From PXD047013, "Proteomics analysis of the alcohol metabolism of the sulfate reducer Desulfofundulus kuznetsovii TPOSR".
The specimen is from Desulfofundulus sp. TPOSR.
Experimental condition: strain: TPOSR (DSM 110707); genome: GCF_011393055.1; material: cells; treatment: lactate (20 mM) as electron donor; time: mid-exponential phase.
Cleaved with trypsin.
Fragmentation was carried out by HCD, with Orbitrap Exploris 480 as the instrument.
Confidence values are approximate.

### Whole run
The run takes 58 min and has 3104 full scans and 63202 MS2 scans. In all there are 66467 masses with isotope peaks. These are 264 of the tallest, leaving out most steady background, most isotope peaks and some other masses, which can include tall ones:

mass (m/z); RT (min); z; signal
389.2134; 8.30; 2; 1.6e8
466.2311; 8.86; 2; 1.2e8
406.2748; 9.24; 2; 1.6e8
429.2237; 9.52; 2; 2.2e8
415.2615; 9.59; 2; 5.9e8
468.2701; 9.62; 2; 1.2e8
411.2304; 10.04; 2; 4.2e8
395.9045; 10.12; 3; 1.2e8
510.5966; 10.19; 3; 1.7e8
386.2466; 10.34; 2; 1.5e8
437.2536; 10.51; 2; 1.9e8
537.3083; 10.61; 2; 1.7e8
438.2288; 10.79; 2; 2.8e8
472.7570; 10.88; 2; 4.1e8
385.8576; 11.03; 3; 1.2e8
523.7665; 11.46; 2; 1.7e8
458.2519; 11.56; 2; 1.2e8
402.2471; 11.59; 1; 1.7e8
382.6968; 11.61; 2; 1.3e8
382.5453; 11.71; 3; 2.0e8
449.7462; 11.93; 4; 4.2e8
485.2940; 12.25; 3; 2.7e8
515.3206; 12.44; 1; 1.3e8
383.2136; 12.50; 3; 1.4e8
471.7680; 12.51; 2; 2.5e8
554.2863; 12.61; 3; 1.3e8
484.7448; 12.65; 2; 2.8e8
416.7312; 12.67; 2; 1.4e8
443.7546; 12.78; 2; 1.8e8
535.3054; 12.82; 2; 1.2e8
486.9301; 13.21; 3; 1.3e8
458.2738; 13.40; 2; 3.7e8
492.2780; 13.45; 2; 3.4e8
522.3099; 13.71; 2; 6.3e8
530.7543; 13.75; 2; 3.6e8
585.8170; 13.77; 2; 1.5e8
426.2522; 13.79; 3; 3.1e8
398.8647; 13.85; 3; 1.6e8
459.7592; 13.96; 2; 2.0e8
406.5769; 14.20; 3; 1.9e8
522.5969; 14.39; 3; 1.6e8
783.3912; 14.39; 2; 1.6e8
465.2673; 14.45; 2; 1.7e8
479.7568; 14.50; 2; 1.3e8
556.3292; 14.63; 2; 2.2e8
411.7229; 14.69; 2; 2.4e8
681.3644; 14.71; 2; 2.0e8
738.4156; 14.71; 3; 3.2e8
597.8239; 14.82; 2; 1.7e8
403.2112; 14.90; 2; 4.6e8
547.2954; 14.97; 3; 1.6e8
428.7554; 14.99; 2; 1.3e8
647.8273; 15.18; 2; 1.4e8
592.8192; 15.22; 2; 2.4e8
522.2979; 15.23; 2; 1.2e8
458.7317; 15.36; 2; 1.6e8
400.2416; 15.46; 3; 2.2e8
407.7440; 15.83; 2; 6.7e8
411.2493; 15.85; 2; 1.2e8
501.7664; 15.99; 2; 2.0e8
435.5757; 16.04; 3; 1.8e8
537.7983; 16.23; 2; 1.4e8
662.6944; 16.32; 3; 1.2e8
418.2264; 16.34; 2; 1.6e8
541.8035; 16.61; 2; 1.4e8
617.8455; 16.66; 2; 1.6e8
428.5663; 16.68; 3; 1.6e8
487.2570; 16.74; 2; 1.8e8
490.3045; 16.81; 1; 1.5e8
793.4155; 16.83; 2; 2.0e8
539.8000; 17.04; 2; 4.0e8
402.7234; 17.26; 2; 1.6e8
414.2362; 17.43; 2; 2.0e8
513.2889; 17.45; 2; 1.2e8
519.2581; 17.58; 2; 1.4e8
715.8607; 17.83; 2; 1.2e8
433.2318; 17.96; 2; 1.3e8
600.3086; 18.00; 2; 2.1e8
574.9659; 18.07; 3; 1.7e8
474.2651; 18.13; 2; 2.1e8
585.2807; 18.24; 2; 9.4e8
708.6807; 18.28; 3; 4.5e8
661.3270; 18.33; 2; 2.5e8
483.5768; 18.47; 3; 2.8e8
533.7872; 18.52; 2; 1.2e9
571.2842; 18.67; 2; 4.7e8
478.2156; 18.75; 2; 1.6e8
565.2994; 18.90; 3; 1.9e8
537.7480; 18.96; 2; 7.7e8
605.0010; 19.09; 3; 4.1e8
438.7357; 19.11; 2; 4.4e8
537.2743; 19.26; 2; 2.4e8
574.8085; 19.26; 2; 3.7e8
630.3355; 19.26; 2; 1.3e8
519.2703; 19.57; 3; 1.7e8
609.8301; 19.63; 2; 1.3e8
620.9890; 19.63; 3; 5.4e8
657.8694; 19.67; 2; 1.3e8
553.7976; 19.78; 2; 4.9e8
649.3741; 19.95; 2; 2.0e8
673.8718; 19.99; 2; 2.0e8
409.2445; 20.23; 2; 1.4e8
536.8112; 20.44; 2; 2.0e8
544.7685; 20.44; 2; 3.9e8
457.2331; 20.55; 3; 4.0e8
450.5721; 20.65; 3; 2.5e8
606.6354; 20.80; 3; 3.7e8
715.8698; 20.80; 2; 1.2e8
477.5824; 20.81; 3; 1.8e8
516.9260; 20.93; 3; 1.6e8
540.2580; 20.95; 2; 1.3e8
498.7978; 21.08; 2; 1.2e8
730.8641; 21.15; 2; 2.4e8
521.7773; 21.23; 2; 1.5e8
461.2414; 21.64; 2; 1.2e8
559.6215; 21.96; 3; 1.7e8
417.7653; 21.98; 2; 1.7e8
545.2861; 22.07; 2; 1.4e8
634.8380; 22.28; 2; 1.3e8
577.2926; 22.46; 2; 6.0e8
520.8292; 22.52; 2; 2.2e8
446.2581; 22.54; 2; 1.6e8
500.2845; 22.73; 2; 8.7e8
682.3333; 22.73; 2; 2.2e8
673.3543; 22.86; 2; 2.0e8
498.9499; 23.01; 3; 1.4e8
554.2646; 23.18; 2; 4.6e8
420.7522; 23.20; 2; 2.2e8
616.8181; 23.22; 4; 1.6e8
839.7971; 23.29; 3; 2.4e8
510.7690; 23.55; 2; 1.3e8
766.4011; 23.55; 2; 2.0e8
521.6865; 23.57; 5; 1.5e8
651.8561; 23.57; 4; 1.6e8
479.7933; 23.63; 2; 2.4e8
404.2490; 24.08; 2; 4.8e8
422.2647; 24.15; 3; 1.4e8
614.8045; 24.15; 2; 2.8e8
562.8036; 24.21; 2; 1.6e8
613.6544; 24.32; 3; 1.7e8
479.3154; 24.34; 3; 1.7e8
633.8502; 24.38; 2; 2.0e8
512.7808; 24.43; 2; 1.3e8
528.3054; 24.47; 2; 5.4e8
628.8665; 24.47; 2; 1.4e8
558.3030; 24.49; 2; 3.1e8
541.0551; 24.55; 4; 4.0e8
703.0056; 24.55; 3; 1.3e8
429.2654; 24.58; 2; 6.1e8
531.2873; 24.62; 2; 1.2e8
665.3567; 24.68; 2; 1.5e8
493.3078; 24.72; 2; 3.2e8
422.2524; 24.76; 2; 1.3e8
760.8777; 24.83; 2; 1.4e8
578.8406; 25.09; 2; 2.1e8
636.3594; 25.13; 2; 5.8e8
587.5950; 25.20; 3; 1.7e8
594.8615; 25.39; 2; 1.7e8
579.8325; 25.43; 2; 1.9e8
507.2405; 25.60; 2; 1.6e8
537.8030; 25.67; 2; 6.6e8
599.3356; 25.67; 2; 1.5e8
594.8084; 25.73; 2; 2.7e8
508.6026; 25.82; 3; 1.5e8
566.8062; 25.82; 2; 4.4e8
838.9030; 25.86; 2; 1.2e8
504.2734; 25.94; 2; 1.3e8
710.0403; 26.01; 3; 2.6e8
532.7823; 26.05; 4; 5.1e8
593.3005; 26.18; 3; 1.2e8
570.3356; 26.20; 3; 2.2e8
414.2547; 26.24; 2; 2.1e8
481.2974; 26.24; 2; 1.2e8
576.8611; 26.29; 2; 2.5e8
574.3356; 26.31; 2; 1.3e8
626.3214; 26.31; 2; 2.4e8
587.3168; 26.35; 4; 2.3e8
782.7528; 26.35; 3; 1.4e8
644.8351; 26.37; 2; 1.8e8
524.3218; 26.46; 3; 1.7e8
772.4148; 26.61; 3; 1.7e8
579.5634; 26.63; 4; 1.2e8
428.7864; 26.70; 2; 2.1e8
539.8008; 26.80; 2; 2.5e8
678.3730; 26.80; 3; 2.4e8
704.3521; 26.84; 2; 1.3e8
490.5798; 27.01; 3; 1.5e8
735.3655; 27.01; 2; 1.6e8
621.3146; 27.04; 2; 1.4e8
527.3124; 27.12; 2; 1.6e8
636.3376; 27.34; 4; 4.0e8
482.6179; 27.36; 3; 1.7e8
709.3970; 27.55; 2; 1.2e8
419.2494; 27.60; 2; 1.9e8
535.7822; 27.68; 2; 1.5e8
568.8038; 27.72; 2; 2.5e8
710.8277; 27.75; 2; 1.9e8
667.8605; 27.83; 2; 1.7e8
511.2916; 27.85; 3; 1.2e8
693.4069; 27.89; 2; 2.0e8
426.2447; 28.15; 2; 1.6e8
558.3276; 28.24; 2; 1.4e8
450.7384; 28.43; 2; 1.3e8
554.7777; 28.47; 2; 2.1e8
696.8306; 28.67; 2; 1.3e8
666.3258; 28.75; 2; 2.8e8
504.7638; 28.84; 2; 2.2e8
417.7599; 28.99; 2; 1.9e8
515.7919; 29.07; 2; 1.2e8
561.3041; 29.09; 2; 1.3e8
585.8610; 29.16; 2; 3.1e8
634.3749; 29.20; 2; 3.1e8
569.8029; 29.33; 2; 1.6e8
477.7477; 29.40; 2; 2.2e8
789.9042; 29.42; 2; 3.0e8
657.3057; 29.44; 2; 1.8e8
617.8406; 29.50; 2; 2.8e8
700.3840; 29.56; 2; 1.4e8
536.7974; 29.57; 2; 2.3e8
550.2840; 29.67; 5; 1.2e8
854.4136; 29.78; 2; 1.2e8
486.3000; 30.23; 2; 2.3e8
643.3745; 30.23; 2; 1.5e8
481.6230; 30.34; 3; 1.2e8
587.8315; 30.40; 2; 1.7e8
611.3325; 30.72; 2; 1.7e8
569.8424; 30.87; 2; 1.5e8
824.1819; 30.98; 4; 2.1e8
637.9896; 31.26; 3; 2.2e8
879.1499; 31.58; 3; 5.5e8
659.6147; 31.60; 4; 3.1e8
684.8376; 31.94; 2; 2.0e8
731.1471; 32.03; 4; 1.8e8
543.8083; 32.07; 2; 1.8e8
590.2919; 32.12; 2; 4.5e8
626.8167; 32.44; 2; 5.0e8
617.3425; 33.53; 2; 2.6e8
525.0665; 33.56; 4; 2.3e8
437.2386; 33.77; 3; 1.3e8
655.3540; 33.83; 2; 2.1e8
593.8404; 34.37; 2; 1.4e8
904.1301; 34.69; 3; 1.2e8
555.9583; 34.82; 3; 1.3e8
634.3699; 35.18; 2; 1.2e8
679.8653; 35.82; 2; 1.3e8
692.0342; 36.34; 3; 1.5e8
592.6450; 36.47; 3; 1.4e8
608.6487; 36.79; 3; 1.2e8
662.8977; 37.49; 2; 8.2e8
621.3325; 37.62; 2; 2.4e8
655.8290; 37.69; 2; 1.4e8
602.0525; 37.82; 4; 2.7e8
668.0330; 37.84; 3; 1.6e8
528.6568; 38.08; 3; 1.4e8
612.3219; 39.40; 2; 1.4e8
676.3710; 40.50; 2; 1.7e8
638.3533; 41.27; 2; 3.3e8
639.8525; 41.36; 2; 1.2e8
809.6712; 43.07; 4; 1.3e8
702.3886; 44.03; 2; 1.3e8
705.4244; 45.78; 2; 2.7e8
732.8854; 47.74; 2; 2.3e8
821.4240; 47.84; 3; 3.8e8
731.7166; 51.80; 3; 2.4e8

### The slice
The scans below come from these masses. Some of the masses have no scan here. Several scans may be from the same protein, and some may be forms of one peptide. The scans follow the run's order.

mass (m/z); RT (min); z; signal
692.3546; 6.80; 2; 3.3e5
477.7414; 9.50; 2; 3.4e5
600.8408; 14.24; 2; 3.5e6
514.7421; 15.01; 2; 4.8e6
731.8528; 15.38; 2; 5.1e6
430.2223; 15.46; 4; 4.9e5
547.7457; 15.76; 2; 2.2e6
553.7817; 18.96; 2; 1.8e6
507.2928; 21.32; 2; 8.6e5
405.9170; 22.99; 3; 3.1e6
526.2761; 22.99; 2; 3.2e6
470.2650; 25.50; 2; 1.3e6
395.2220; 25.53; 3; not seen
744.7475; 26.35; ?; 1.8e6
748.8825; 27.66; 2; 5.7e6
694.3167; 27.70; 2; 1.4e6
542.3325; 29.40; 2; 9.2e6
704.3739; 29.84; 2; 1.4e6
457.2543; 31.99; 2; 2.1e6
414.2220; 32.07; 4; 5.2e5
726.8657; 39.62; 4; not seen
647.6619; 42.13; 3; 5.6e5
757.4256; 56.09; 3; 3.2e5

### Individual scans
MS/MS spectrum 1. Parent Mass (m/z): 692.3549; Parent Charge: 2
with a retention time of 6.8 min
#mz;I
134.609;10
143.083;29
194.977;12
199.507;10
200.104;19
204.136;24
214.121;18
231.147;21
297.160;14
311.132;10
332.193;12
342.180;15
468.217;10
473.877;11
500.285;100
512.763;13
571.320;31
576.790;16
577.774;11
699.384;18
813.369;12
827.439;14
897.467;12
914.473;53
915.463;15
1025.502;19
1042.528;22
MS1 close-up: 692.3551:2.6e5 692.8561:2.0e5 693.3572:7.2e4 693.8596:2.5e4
Shortlist:
* AAAQQSQQAPAQGK 0.99
Protein: Oxaloacetate decarboxylase, gamma chain (SAMN02745219_02452, A0A1M6IYU9, Desulfofundulus thermosubterraneus)
Ions assigned: 204.136 is y2, 332.193 is y3, 500.285 is y5, 571.320 is y6, 699.384 is y7, 827.439 is y8, 914.473 is y9, 1042.528 is y10, 143.083 is b2, 214.121 is b3, 342.180 is b4, 1025.502 is y10-NH3, 512.763 is y10-H2O^2, 576.790 is y11-H2O^2, 200.104 is int AQ

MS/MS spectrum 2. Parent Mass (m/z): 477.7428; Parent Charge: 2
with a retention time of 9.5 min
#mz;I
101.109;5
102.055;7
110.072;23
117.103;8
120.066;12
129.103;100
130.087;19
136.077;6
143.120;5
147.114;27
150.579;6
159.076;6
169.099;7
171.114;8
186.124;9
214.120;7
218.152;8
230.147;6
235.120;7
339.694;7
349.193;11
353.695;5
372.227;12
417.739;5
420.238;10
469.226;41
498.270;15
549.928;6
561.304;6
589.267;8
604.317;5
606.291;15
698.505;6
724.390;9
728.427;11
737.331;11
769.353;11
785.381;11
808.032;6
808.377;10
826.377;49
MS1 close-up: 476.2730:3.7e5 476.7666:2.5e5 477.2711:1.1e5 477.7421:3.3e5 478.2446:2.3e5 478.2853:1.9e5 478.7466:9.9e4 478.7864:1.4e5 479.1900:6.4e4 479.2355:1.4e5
Shortlist:
* KGYQEMAK 0.99
Protein: Transcriptional regulator, CopG family (SAMN02745219_02642, A0A1M6JLG6, Desulfofundulus thermosubterraneus)
Ions assigned: 147.114 is y1, 218.152 is y2, 769.353 is y6, 826.377 is y7, 186.124 is b2, 349.193 is b3, 606.291 is b5, 737.331 is b6, 808.377 is b7, 129.103 is y1-H2O, 130.087 is y1-NH3, 169.099 is b2-NH3, 589.267 is b5-NH3, 101.109 is a1, 469.226 is precursor-NH3^2, 102.055 is imm E, 136.077 is imm Y

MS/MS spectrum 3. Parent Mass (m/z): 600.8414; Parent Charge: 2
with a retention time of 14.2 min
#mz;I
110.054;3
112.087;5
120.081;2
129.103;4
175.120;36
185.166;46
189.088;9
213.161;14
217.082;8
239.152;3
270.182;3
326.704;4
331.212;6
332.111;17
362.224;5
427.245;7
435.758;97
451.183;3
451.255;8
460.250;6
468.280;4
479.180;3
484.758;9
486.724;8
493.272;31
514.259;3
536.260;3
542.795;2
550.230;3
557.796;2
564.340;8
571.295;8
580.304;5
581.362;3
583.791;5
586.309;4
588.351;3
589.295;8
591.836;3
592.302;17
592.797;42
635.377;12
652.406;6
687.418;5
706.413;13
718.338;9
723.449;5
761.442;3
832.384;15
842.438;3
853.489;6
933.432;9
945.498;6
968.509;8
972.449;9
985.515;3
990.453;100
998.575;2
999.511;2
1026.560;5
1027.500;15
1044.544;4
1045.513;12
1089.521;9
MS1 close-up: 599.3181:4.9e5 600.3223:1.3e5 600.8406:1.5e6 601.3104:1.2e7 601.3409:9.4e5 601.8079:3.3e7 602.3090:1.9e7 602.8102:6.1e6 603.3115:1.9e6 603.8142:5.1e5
Shortlist:
* VREEVAASIAR 0.90
Protein: AbrB/MazE/SpoVT family DNA-binding domain-containing protein (GFC01_16060, A0A6N7IUE6, Desulfofundulus thermobenzoicus)
Ions assigned: 175.120 is y1, 588.351 is y6, 687.418 is y7, 945.498 is y9, 514.259 is b4, 842.438 is b8, 1026.560 is b10, 542.795 is y10-NH3^2, 239.152 is b2-NH3, 591.836 is precursor-H2O^2, 112.087 is imm R-NH3
Likely interfering peptide: SEDFAALHRR, 2+, precursor 601.31. Ions: 217.082 is b2, 332.111 is b3, 468.280 is y3, 479.180 is b4, 581.362 is y4, 652.406 is y5, 1027.500 is b9

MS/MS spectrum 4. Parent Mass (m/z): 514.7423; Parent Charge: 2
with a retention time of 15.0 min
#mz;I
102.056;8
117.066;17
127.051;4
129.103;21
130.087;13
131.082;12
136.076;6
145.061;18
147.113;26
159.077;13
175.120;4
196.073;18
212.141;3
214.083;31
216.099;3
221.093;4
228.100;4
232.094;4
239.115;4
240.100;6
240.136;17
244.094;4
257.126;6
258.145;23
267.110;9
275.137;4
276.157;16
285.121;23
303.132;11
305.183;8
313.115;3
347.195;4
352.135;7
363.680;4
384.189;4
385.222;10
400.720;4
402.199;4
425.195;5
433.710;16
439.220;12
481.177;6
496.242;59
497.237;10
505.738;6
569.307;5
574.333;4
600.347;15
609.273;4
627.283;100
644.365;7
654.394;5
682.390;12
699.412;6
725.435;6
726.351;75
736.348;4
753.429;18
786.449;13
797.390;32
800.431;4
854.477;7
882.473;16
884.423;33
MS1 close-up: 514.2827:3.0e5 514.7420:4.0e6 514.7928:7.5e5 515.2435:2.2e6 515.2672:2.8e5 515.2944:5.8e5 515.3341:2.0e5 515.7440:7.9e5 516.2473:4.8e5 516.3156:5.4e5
Shortlist:
* GSSAVMGYEK 0.99
Protein: Chemotaxis protein CheA (SAMN02745219_02756, A0A1M6K131, Desulfofundulus thermosubterraneus)
Ions assigned: 147.113 is y1, 276.157 is y2, 439.220 is y3, 496.242 is y4, 627.283 is y5, 726.351 is y6, 363.680 is y6^2, 797.390 is y7, 884.423 is y8, 145.061 is b2, 232.094 is b3, 303.132 is b4, 402.199 is b5, 129.103 is y1-H2O, 130.087 is y1-NH3, 258.145 is y2-H2O, 609.273 is y5-H2O, 433.710 is y8-H2O^2, 127.051 is b2-H2O, 214.083 is b3-H2O, 285.121 is b4-H2O, 384.189 is b5-H2O, 117.066 is a2, 275.137 is a4, 505.738 is precursor-H2O^2, 131.082 is int SA-CO, 159.077 is int SA, 221.093 is int GY, 352.135 is int MGY, 481.177 is int MGYE, 102.056 is imm E, 136.076 is imm Y

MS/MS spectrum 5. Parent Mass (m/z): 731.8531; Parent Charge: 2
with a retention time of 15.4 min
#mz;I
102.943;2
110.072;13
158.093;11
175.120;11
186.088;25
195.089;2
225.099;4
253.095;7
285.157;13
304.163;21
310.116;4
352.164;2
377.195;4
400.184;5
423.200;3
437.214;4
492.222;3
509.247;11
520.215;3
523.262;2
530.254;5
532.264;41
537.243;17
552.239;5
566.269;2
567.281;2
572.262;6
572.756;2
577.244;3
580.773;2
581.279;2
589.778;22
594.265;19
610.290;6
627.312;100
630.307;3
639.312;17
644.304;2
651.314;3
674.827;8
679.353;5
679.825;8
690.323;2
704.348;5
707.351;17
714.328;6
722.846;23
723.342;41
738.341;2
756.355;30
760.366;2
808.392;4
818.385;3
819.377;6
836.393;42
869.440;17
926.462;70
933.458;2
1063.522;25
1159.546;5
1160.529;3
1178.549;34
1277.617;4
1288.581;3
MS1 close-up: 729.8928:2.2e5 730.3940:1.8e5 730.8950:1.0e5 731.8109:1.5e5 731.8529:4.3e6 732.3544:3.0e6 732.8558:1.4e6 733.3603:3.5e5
Shortlist:
* NAVDHGIEPPEER 0.99
Protein: Chemotaxis protein CheA (SAMN02745219_02756, A0A1M6K131, Desulfofundulus thermosubterraneus)
Ions assigned: 175.120 is y1, 304.163 is y2, 530.254 is y4, 627.312 is y5, 756.355 is y6, 869.440 is y7, 926.462 is y8, 1063.522 is y9, 532.264 is y9^2, 1178.549 is y10, 589.778 is y10^2, 1277.617 is y11, 639.312 is y11^2, 674.827 is y12^2, 186.088 is b2, 285.157 is b3, 400.184 is b4, 537.243 is b5, 594.265 is b6, 707.351 is b7, 836.393 is b8, 1159.546 is b11, 1288.581 is b12, 610.290 is y5-NH3, 738.341 is y6-H2O, 523.262 is y9-H2O^2, 1160.529 is y10-H2O, 580.773 is y10-H2O^2, 630.307 is y11-H2O^2, 520.215 is b5-NH3, 577.244 is b6-NH3, 690.323 is b7-NH3, 818.385 is b8-H2O, 158.093 is a2, 509.247 is a5, 566.269 is a6, 679.353 is a7, 808.392 is a8, 722.846 is precursor-H2O^2, 723.342 is precursor-NH3^2, 195.089 is int HG, 225.099 is int DH-CO, 253.095 is int DH, 310.116 is int DHG, 352.164 is int VDH, 423.200 is int AVDH, 437.214 is int HGIE, 110.072 is imm H, 581.279 is y10-H2O^2 M+1

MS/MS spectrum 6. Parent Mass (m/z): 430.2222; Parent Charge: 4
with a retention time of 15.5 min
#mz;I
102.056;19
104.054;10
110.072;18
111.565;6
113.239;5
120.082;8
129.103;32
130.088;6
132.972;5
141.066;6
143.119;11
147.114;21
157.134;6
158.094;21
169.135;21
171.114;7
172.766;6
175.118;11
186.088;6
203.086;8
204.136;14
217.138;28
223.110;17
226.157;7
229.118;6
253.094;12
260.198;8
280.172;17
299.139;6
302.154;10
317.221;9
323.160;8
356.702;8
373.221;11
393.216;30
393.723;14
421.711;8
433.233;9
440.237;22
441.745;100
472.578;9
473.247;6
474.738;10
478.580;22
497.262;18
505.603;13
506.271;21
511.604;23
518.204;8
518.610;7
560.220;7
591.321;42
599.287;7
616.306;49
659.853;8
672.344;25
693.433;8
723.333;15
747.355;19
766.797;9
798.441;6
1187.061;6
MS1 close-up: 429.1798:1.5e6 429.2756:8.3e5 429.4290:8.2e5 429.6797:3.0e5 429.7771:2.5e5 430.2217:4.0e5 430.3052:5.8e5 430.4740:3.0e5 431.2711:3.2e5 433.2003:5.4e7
Relative to scan 5, the neutral mass is about 255.17 Da heavier. Recurring here: that scan's b2 and y1. Shifted by that mass, divided by the ion's charge: that scan's y9^2 to 659.853 (y11^2 here).
Shortlist:
* NAVDHGIEPPEERVR 0.99
Protein: Chemotaxis protein CheA (SAMN02745219_02756, A0A1M6K131, Desulfofundulus thermosubterraneus)
Ions assigned: 175.118 is y1, 280.172 is y4^2, 393.216 is y6^2, 441.745 is y7^2, 506.271 is y8^2, 591.321 is y10^2, 659.853 is y11^2, 440.237 is y11^3, 478.580 is y12^3, 511.604 is y13^3, 186.088 is b2, 433.233 is y7-NH3^2, 497.262 is y8-H2O^2, 158.094 is a2, 143.119 is int AV-CO, 171.114 is int AV, 253.094 is int DH, 102.056 is imm E, 110.072 is imm H

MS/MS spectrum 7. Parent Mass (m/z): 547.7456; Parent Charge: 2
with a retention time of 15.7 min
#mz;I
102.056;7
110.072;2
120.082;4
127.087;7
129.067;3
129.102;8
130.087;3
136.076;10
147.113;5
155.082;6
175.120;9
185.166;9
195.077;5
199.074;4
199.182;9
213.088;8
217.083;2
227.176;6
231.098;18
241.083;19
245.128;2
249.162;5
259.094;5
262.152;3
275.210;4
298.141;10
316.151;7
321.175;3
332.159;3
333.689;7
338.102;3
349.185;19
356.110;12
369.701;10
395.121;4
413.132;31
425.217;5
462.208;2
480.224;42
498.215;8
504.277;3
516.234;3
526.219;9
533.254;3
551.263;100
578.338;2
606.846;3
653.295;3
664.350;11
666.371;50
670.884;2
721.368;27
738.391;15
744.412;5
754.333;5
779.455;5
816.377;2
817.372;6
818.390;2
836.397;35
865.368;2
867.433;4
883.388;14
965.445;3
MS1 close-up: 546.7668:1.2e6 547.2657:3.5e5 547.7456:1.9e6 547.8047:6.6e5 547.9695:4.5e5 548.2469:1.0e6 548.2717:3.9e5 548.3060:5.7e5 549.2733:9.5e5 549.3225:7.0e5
Shortlist:
* EEDGLAMSSR 0.99
Protein: Pantothenate synthetase (panC, A0A1M6DZG7, Desulfofundulus thermosubterraneus)
Ions assigned: 175.120 is y1, 262.152 is y2, 349.185 is y3, 480.224 is y4, 551.263 is y5, 664.350 is y6, 721.368 is y7, 836.397 is y8, 965.445 is y9, 259.094 is b2, 245.128 is y2-NH3, 332.159 is y3-NH3, 533.254 is y5-H2O, 818.390 is y8-H2O, 241.083 is b2-H2O, 356.110 is b3-H2O, 413.132 is b4-H2O, 526.219 is b5-H2O, 102.056 is a1, 231.098 is a2

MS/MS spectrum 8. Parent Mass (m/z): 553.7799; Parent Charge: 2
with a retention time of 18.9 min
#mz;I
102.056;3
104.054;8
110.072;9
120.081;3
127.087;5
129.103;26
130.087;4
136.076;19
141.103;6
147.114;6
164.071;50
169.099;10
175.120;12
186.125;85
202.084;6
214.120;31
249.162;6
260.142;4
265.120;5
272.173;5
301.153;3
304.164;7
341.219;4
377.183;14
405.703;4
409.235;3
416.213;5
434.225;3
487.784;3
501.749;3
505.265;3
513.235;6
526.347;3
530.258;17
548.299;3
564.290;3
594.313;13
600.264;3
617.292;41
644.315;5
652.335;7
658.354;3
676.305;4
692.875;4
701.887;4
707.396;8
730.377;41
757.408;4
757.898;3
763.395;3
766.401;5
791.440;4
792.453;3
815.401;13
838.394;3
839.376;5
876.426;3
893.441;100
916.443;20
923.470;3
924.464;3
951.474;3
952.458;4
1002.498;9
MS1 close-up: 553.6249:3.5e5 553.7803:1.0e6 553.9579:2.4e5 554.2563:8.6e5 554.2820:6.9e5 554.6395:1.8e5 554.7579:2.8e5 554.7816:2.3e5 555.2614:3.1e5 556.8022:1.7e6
Shortlist:
* NVYLSPEER 0.99
Protein: Pantothenate synthetase (panC, A0A1M6DZG7, Desulfofundulus thermosubterraneus)
Ions assigned: 175.120 is y1, 304.164 is y2, 530.258 is y4, 617.292 is y5, 730.377 is y6, 893.441 is y7, 214.120 is b2, 377.183 is b3, 513.235 is y4-NH3, 600.264 is y5-NH3, 186.125 is a2, 102.056 is imm E, 136.076 is imm Y

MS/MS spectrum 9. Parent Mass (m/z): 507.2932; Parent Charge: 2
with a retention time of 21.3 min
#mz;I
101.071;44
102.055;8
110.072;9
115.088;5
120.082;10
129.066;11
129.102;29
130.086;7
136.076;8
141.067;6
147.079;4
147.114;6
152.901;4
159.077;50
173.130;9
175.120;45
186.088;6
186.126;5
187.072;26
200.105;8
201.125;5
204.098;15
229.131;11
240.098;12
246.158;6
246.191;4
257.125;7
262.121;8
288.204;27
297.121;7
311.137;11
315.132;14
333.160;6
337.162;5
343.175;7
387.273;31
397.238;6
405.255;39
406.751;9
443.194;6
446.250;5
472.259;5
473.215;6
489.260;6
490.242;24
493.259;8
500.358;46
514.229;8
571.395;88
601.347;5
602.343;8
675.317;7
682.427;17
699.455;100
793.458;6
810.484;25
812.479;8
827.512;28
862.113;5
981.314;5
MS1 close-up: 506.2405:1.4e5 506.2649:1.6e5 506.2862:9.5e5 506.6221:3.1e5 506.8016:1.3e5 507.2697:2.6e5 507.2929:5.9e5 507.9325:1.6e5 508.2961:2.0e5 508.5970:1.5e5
Shortlist:
* DAQQALVIR 0.99
Protein: Pantothenate synthetase (panC, A0A1M6DZG7, Desulfofundulus thermosubterraneus)
Ions assigned: 175.120 is y1, 288.204 is y2, 387.273 is y3, 500.358 is y4, 571.395 is y5, 699.455 is y6, 827.512 is y7, 187.072 is b2, 315.132 is b3, 443.194 is b4, 514.229 is b5, 682.427 is y6-NH3, 810.484 is y7-NH3, 297.121 is b3-H2O, 159.077 is a2, 200.105 is int AQ, 229.131 is int QQ-CO, 257.125 is int QQ, 101.071 is imm Q

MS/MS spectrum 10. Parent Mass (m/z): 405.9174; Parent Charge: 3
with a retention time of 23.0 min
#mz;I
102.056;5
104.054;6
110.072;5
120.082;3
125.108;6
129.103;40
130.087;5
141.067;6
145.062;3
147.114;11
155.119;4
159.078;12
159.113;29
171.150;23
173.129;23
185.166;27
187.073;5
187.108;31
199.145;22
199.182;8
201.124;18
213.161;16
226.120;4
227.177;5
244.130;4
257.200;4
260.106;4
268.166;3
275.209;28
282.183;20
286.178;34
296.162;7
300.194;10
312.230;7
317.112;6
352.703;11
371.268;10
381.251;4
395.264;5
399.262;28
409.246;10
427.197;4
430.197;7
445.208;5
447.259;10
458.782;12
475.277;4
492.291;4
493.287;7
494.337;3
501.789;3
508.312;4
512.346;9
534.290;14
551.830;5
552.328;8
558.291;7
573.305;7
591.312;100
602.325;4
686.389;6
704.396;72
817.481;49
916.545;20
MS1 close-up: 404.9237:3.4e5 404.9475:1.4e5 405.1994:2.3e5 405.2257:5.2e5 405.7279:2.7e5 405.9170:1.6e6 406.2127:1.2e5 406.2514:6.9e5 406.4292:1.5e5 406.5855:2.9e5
Shortlist:
* LSVVILGSGDKK 0.99
Protein: Chemotaxis protein CheA (SAMN02745219_02756, A0A1M6K131, Desulfofundulus thermosubterraneus)
Ions assigned: 147.114 is y1, 275.209 is y2, 447.259 is y4, 534.290 is y5, 591.312 is y6, 296.162 is y6^2, 704.396 is y7, 352.703 is y7^2, 817.481 is y8, 409.246 is y8^2, 916.545 is y9, 458.782 is y9^2, 508.312 is y10^2, 551.830 is y11^2, 201.124 is b2, 300.194 is b3, 399.262 is b4, 512.346 is b5, 129.103 is y1-H2O, 130.087 is y1-NH3, 257.200 is y2-H2O, 187.108 is y3-NH3^2, 573.305 is y6-H2O, 686.389 is y7-H2O, 282.183 is b3-H2O, 381.251 is b4-H2O, 494.337 is b5-H2O, 173.129 is a2, 371.268 is a4, 145.062 is int GS, 171.150 is int VV-CO, 185.166 is int VI-CO, 199.145 is int VV, 199.182 is int IL-CO, 213.161 is int VI, 227.177 is int IL, 244.130 is int DK, 268.166 is int SVV-H2O, 286.178 is int SVV, 312.230 is int VVI, 317.112 is int GSGD

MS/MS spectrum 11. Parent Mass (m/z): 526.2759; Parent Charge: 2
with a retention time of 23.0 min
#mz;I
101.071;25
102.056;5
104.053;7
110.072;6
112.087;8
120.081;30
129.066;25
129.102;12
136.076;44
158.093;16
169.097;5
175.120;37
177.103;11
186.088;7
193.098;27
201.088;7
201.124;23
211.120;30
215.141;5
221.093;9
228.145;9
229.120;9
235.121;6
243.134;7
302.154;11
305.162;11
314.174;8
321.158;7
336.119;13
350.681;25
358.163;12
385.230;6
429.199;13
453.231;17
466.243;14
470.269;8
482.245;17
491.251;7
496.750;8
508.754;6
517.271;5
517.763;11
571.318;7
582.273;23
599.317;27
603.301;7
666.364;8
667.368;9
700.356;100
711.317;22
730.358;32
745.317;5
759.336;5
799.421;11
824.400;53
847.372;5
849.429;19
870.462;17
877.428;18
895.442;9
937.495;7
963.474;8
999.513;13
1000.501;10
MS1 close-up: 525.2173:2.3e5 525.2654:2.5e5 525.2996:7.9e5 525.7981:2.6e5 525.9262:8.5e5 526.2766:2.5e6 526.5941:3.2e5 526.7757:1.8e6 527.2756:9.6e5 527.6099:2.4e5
Shortlist:
* ARLEEMFR 0.99
Protein: Uncharacterized protein (SAMN02745219_01418, A0A1M6FAE5, Desulfofundulus thermosubterraneus)
Ions assigned: 175.120 is y1, 453.231 is y3, 582.273 is y4, 711.317 is y5, 824.400 is y6, 228.145 is b2, 470.269 is b4, 599.317 is b5, 730.358 is b6, 877.428 is b7, 158.093 is y1-NH3, 305.162 is y2-NH3, 963.474 is y7-NH3, 482.245 is y7-NH3^2, 211.120 is b2-NH3, 571.318 is a5, 849.429 is a7, 517.271 is precursor-H2O^2, 517.763 is precursor-NH3^2, 102.056 is imm E, 104.053 is imm M, 112.087 is imm R-NH3, 120.081 is imm F

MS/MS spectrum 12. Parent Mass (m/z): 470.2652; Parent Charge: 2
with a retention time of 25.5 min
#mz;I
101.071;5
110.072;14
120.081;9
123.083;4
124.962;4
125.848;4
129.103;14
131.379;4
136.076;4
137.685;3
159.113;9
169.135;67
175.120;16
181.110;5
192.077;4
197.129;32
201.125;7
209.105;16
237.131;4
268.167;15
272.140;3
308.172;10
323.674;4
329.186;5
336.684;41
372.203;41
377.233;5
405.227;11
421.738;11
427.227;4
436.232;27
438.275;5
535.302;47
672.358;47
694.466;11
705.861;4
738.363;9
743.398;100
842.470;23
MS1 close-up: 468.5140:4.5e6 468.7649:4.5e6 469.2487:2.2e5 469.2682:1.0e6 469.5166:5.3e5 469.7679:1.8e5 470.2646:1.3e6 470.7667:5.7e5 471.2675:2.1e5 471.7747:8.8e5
Shortlist:
* PVAHVFNR 0.99
Protein: Chemotaxis protein CheA (SAMN02745219_02756, A0A1M6K131, Desulfofundulus thermosubterraneus)
Ions assigned: 175.120 is y1, 436.232 is y3, 535.302 is y4, 672.358 is y5, 336.684 is y5^2, 743.398 is y6, 372.203 is y6^2, 842.470 is y7, 421.738 is y7^2, 197.129 is b2, 268.167 is b3, 405.227 is b4, 272.140 is y2-NH3, 169.135 is a2, 377.233 is a4, 181.110 is int AH-CO, 209.105 is int AH, 308.172 is int VAH, 110.072 is imm H, 120.081 is imm F

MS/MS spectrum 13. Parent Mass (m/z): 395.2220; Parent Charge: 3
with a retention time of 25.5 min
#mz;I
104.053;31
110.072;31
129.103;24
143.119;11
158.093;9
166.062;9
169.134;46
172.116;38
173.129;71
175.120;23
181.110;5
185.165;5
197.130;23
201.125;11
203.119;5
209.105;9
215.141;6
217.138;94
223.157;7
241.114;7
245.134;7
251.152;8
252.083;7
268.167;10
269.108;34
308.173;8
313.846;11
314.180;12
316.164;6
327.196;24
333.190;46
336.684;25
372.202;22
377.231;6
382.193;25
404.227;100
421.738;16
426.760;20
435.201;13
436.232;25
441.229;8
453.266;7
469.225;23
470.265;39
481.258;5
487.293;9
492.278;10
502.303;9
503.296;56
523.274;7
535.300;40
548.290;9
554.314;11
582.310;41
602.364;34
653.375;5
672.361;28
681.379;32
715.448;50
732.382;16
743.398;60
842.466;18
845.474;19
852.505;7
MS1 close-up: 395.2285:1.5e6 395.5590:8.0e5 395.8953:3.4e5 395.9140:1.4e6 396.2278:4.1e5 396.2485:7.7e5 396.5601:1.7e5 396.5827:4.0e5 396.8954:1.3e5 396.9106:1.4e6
Relative to scan 12, this peptide measures about 244.13 Da heavier. The peaks in common include that scan's y3, y4, y5, y5^2, y6, y6^2, y7 and y7^2.
Shortlist:
* MLPVAHVFNR 0.99
Protein: Chemotaxis protein CheA (SAMN02745219_02756, A0A1M6K131, Desulfofundulus thermosubterraneus)
Ions assigned: 175.120 is y1, 436.232 is y3, 535.300 is y4, 672.361 is y5, 336.684 is y5^2, 743.398 is y6, 372.202 is y6^2, 842.466 is y7, 421.738 is y7^2, 470.265 is y8^2, 313.846 is y8^3, 245.134 is b2, 158.093 is y1-NH3, 217.138 is a2, 268.167 is int PVA, 308.173 is int VAH, 104.053 is imm M, 110.072 is imm H, 314.180 is y8^3 M+1
Likely interfering peptide: SLMHLVVAGTR, 3+, precursor 395.23. Ions: 201.125 is b2, 333.190 is y3, 404.227 is y4, 469.225 is b4, 503.296 is y5, 582.310 is b5, 602.364 is y6, 681.379 is b6, 715.448 is y7, 852.505 is y8

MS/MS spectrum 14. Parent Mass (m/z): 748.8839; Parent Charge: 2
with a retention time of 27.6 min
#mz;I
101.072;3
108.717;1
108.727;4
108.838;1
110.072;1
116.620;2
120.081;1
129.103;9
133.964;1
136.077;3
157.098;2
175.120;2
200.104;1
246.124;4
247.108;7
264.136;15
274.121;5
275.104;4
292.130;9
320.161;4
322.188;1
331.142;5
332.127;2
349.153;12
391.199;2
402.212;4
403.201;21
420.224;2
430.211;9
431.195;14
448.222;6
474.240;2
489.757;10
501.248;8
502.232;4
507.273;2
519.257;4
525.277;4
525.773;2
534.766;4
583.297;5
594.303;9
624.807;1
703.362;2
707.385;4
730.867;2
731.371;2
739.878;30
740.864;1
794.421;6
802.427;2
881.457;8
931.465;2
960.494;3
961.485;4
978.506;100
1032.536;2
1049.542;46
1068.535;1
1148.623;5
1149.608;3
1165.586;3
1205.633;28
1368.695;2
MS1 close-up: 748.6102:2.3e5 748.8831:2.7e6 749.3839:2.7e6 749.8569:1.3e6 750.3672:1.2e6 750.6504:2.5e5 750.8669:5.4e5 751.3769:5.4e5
Shortlist:
* QYGVAPSSISANFR 0.99
Protein: Uncharacterized protein (SAMN02745219_01418, A0A1M6FAE5, Desulfofundulus thermosubterraneus)
Ions assigned: 175.120 is y1, 322.188 is y2, 507.273 is y4, 594.303 is y5, 707.385 is y6, 794.421 is y7, 881.457 is y8, 978.506 is y9, 489.757 is y9^2, 1049.542 is y10, 525.277 is y10^2, 1148.623 is y11, 1205.633 is y12, 1368.695 is y13, 292.130 is b2, 349.153 is b3, 448.222 is b4, 519.257 is b5, 960.494 is y9-H2O, 961.485 is y9-NH3, 274.121 is b2-H2O, 275.104 is b2-NH3, 331.142 is b3-H2O, 332.127 is b3-NH3, 430.211 is b4-H2O, 431.195 is b4-NH3, 501.248 is b5-H2O, 502.232 is b5-NH3, 101.072 is a1, 264.136 is a2, 420.224 is a4, 739.878 is precursor-H2O^2, 129.103 is int GV-CO, 157.098 is int GV, 320.161 is int YGV, 391.199 is int YGVA, 120.081 is imm F, 136.077 is imm Y

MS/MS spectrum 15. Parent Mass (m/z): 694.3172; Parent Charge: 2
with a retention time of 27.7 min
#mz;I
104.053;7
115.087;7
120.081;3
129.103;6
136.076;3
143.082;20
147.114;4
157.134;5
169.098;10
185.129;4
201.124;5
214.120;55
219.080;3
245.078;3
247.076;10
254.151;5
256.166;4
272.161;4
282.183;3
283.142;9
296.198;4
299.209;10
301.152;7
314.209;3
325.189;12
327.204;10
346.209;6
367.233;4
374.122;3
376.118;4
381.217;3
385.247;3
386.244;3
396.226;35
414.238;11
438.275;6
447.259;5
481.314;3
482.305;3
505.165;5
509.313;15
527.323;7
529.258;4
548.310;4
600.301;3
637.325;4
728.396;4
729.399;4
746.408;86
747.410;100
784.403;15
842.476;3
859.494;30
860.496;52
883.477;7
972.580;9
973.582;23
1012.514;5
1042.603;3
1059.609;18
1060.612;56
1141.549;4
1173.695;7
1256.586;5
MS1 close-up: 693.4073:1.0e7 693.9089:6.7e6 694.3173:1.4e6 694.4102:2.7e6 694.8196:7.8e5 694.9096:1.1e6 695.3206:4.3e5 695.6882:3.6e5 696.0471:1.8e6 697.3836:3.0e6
Shortlist: no reliable match
Part of the spectrum fits: AAALSIIPTTTGAAK, 2+, precursor 693.41. Ions: 143.082 is b2, 147.114 is y1, 214.120 is b3, 327.204 is b4, 346.209 is y4, 414.238 is b5, 447.259 is y5, 527.323 is b6, 746.408 is y8, 859.494 is y9, 1059.609 is y11

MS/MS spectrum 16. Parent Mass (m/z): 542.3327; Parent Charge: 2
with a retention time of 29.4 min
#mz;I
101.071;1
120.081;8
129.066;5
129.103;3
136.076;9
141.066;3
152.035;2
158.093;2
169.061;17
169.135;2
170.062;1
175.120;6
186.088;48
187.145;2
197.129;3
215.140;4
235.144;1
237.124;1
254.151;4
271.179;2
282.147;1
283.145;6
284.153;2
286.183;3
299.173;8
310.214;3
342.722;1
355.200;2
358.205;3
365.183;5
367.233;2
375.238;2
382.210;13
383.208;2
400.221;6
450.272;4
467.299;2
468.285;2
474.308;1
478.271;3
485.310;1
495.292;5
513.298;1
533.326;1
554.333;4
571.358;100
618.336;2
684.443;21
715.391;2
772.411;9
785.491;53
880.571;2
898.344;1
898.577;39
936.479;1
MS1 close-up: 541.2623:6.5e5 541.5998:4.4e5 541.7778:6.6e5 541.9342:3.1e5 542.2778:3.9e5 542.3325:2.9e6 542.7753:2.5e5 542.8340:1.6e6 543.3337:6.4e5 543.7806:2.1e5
Shortlist:
* GQITIPVTVR 0.99
Protein: AbrB/MazE/SpoVT family DNA-binding domain-containing protein (GFC01_16060, A0A6N7IUE6, Desulfofundulus thermobenzoicus)
Ions assigned: 175.120 is y1, 375.238 is y3, 474.308 is y4, 571.358 is y5, 286.183 is y5^2, 684.443 is y6, 342.722 is y6^2, 785.491 is y7, 898.577 is y8, 186.088 is b2, 299.173 is b3, 400.221 is b4, 554.333 is y5-NH3, 880.571 is y8-H2O, 169.061 is b2-NH3, 282.147 is b3-NH3, 382.210 is b4-H2O, 495.292 is b5-H2O, 158.093 is a2, 271.179 is a3, 533.326 is precursor-H2O^2, 169.135 is int PV-CO, 187.145 is int IT-CO, 197.129 is int PV, 215.140 is int IT, 310.214 is int IPV, 101.071 is imm Q

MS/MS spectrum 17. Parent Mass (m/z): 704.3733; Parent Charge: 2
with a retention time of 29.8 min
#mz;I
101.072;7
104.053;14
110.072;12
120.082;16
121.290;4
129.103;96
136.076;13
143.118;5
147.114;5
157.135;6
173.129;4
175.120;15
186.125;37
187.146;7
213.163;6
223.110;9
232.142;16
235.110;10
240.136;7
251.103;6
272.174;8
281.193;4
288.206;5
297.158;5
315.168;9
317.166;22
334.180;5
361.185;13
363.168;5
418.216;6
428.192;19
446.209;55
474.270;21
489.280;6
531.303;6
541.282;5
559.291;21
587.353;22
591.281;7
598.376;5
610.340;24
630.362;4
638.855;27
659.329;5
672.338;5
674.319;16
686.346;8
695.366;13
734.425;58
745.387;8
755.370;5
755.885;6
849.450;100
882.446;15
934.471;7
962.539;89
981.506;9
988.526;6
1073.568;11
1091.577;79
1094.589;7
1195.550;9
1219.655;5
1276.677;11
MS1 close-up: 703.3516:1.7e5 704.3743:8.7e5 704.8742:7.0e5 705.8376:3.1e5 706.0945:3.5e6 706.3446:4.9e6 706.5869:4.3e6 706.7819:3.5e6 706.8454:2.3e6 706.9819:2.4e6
Shortlist:
* MGKEIDFIIEGR 0.99
Protein: Chemotaxis protein CheA (SAMN02745219_02756, A0A1M6K131, Desulfofundulus thermosubterraneus)
Ions assigned: 175.120 is y1, 232.142 is y2, 361.185 is y3, 474.270 is y4, 587.353 is y5, 734.425 is y6, 849.450 is y7, 962.539 is y8, 1091.577 is y9, 610.340 is y10^2, 1276.677 is y11, 638.855 is y11^2, 317.166 is b3, 446.209 is b4, 559.291 is b5, 674.319 is b6, 934.471 is b8, 1073.568 is y9-H2O, 428.192 is b4-H2O, 541.282 is b5-H2O, 418.216 is a4, 695.366 is precursor-H2O^2, 186.125 is int GK, 297.158 is int GKE-H2O, 315.168 is int GKE, 104.053 is imm M, 120.082 is imm F

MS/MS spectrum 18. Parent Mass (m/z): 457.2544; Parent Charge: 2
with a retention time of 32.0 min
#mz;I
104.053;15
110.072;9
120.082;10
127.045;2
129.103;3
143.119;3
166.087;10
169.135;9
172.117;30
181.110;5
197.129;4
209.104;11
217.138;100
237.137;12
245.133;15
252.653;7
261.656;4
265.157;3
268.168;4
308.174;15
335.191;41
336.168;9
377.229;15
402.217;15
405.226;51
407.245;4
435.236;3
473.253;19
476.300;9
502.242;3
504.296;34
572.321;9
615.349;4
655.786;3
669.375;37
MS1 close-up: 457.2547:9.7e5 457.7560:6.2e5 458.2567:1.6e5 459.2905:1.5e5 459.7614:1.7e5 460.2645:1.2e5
Against scan 13, the neutral mass is about 270.15 Da lighter. Recurring here: scan 13's b2. Shifted by that mass: scan 13's y3 to 166.087 (y1 here), y4 to 265.157 (y2 here), y5 to 402.217 (y3 here), y6 to 473.253 (y4 here), y7 to 572.321 (y5 here).
Shortlist:
* MLPVAHVF 0.99
Protein: Chemotaxis protein CheA (SAMN02745219_02756, A0A1M6K131, Desulfofundulus thermosubterraneus)
Ions assigned: 166.087 is y1, 265.157 is y2, 402.217 is y3, 473.253 is y4, 572.321 is y5, 669.375 is y6, 335.191 is y6^2, 245.133 is b2, 217.138 is a2, 169.135 is int PV-CO, 181.110 is int AH-CO, 197.129 is int PV, 209.104 is int AH, 237.137 is int HV, 268.168 is int PVA, 308.174 is int VAH, 405.226 is int PVAH, 407.245 is int VAHV, 504.296 is int PVAHV, 104.053 is imm M, 110.072 is imm H, 120.082 is imm F

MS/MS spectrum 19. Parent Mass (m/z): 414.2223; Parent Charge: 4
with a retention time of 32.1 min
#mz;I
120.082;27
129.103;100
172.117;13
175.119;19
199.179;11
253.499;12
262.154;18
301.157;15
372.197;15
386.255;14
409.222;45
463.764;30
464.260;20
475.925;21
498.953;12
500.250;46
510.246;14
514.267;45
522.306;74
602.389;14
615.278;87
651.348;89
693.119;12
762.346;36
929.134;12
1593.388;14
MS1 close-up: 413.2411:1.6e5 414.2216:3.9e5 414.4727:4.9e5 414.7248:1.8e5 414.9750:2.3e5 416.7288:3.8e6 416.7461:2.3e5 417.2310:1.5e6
Shortlist:
* LDERVDFKELFSR 0.99
Protein: Small integral membrane protein (SAMN02745219_02203, A0A1M6I550, Desulfofundulus thermosubterraneus)
Ions assigned: 175.119 is y1, 262.154 is y2, 409.222 is y3, 522.306 is y4, 651.348 is y5, 463.764 is y7^2, 475.925 is y11^3, 514.267 is b4, 500.250 is int DERV, 120.082 is imm F

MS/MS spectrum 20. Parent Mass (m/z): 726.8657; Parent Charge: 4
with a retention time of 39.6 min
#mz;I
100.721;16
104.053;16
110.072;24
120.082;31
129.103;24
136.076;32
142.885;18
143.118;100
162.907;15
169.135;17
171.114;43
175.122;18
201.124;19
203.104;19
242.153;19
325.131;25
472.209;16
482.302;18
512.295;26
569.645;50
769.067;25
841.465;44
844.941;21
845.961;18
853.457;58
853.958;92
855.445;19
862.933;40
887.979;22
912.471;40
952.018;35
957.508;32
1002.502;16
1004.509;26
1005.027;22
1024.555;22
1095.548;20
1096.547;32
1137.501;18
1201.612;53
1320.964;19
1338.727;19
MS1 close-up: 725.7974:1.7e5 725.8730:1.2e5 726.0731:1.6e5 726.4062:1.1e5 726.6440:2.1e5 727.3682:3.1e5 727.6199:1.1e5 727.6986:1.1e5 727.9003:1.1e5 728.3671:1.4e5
Shortlist: no peptide assigned

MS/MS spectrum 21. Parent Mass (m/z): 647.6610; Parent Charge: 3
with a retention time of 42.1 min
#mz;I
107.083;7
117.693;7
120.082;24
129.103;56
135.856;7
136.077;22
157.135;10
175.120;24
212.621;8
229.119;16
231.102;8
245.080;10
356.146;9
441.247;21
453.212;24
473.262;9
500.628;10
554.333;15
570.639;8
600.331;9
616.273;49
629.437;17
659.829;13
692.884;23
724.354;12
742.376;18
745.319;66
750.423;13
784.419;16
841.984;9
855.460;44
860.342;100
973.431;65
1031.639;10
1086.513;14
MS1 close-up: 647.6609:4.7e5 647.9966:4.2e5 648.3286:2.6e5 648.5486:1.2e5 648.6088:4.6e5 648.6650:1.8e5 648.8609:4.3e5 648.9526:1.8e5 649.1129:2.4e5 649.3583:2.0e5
Shortlist:
* IAQQITEAILDEYYDR 0.99
Protein: Uncharacterized protein (SAMN02745219_01418, A0A1M6FAE5, Desulfofundulus thermosubterraneus)
Ions assigned: 175.120 is y1, 453.212 is y3, 616.273 is y4, 745.319 is y5, 860.342 is y6, 973.431 is y7, 1086.513 is y8, 441.247 is b4, 554.333 is b5, 784.419 is b7, 855.460 is b8, 157.135 is a2, 229.119 is int LD, 245.080 is int DE, 136.077 is imm Y

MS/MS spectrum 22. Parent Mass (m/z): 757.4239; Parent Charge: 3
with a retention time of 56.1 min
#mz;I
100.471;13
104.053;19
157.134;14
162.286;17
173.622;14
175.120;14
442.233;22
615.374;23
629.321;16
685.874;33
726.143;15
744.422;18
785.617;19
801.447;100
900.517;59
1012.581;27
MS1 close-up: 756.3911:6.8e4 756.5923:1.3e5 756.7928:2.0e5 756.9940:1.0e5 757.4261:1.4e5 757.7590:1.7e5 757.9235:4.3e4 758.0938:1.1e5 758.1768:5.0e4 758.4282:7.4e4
Shortlist:
* VDVQKLDTLMNLVGELVIDR 0.90
Protein: Chemotaxis protein CheA (SAMN02745219_02756, A0A1M6K131, Desulfofundulus thermosubterraneus)
Ions assigned: 175.120 is y1, 615.374 is y5, 744.422 is y6, 801.447 is y7, 900.517 is y8, 442.233 is b4, 1012.581 is b9, 629.321 is b11^2, 685.874 is b12^2, 104.053 is imm M

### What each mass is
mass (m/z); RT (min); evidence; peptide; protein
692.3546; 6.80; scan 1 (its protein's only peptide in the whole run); AAAQQSQQAPAQGK; Oxaloacetate decarboxylase, gamma chain (A0A1M6IYU9) (rests on one peptide)
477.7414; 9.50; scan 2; KGYQEMAK; Transcriptional regulator, CopG family (A0A1M6JLG6)
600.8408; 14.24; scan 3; VREEVAASIAR; AbrB/MazE/SpoVT family DNA-binding domain-containing protein (A0A6N7IUE6)
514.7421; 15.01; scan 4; GSSAVMGYEK; Chemotaxis protein CheA (A0A1M6K131)
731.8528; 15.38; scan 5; NAVDHGIEPPEER; Chemotaxis protein CheA (A0A1M6K131)
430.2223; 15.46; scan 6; NAVDHGIEPPEERVR; Chemotaxis protein CheA (A0A1M6K131)
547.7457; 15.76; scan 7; EEDGLAMSSR; panC
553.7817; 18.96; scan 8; NVYLSPEER; panC
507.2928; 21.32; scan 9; DAQQALVIR; panC
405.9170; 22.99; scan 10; LSVVILGSGDKK; Chemotaxis protein CheA (A0A1M6K131)
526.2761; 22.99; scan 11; ARLEEMFR; Uncharacterized protein (A0A1M6FAE5)
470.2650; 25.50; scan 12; PVAHVFNR; Chemotaxis protein CheA (A0A1M6K131)
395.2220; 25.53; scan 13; MLPVAHVFNR; Chemotaxis protein CheA (A0A1M6K131)
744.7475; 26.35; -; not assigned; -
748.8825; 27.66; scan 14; QYGVAPSSISANFR; Uncharacterized protein (A0A1M6FAE5)
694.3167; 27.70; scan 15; not assigned; -
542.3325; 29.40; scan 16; GQITIPVTVR; AbrB/MazE/SpoVT family DNA-binding domain-containing protein (A0A6N7IUE6)
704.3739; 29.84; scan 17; MGKEIDFIIEGR; Chemotaxis protein CheA (A0A1M6K131)
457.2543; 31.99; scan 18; MLPVAHVF; Chemotaxis protein CheA (A0A1M6K131)
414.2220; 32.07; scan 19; LDERVDFKELFSR; Small integral membrane protein (A0A1M6I550)
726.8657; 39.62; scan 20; not assigned; -
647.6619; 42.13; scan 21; IAQQITEAILDEYYDR; Uncharacterized protein (A0A1M6FAE5)
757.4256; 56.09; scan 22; VDVQKLDTLMNLVGELVIDR; Chemotaxis protein CheA (A0A1M6K131)

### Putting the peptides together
- Scans 3 and 16: 2 peptides of AbrB/MazE/SpoVT family DNA-binding domain-containing protein (GFC01_16060, A0A6N7IUE6, Desulfofundulus thermobenzoicus). These scans cover residues 10-19 and 69-79 of its 89 residues.
- Scans 4, 5, 6, 10, 12, 13, 17, 18 and 22: 9 peptides of Chemotaxis protein CheA (SAMN02745219_02756, A0A1M6K131, Desulfofundulus thermosubterraneus). These scans cover residues 50-59, 330-349, 395-404, 416-427, 449-463 and 649-660 of its 726 residues.
- Scans 7, 8 and 9: 3 peptides of Pantothenate synthetase (panC, A0A1M6DZG7, Desulfofundulus thermosubterraneus). These scans cover residues 150-158 and 178-196 of its 286 residues.
- Scans 11, 14 and 21: 3 peptides of Uncharacterized protein (SAMN02745219_01418, A0A1M6FAE5, Desulfofundulus thermosubterraneus). These scans cover residues 270-285, 310-317 and 445-458 of its 499 residues.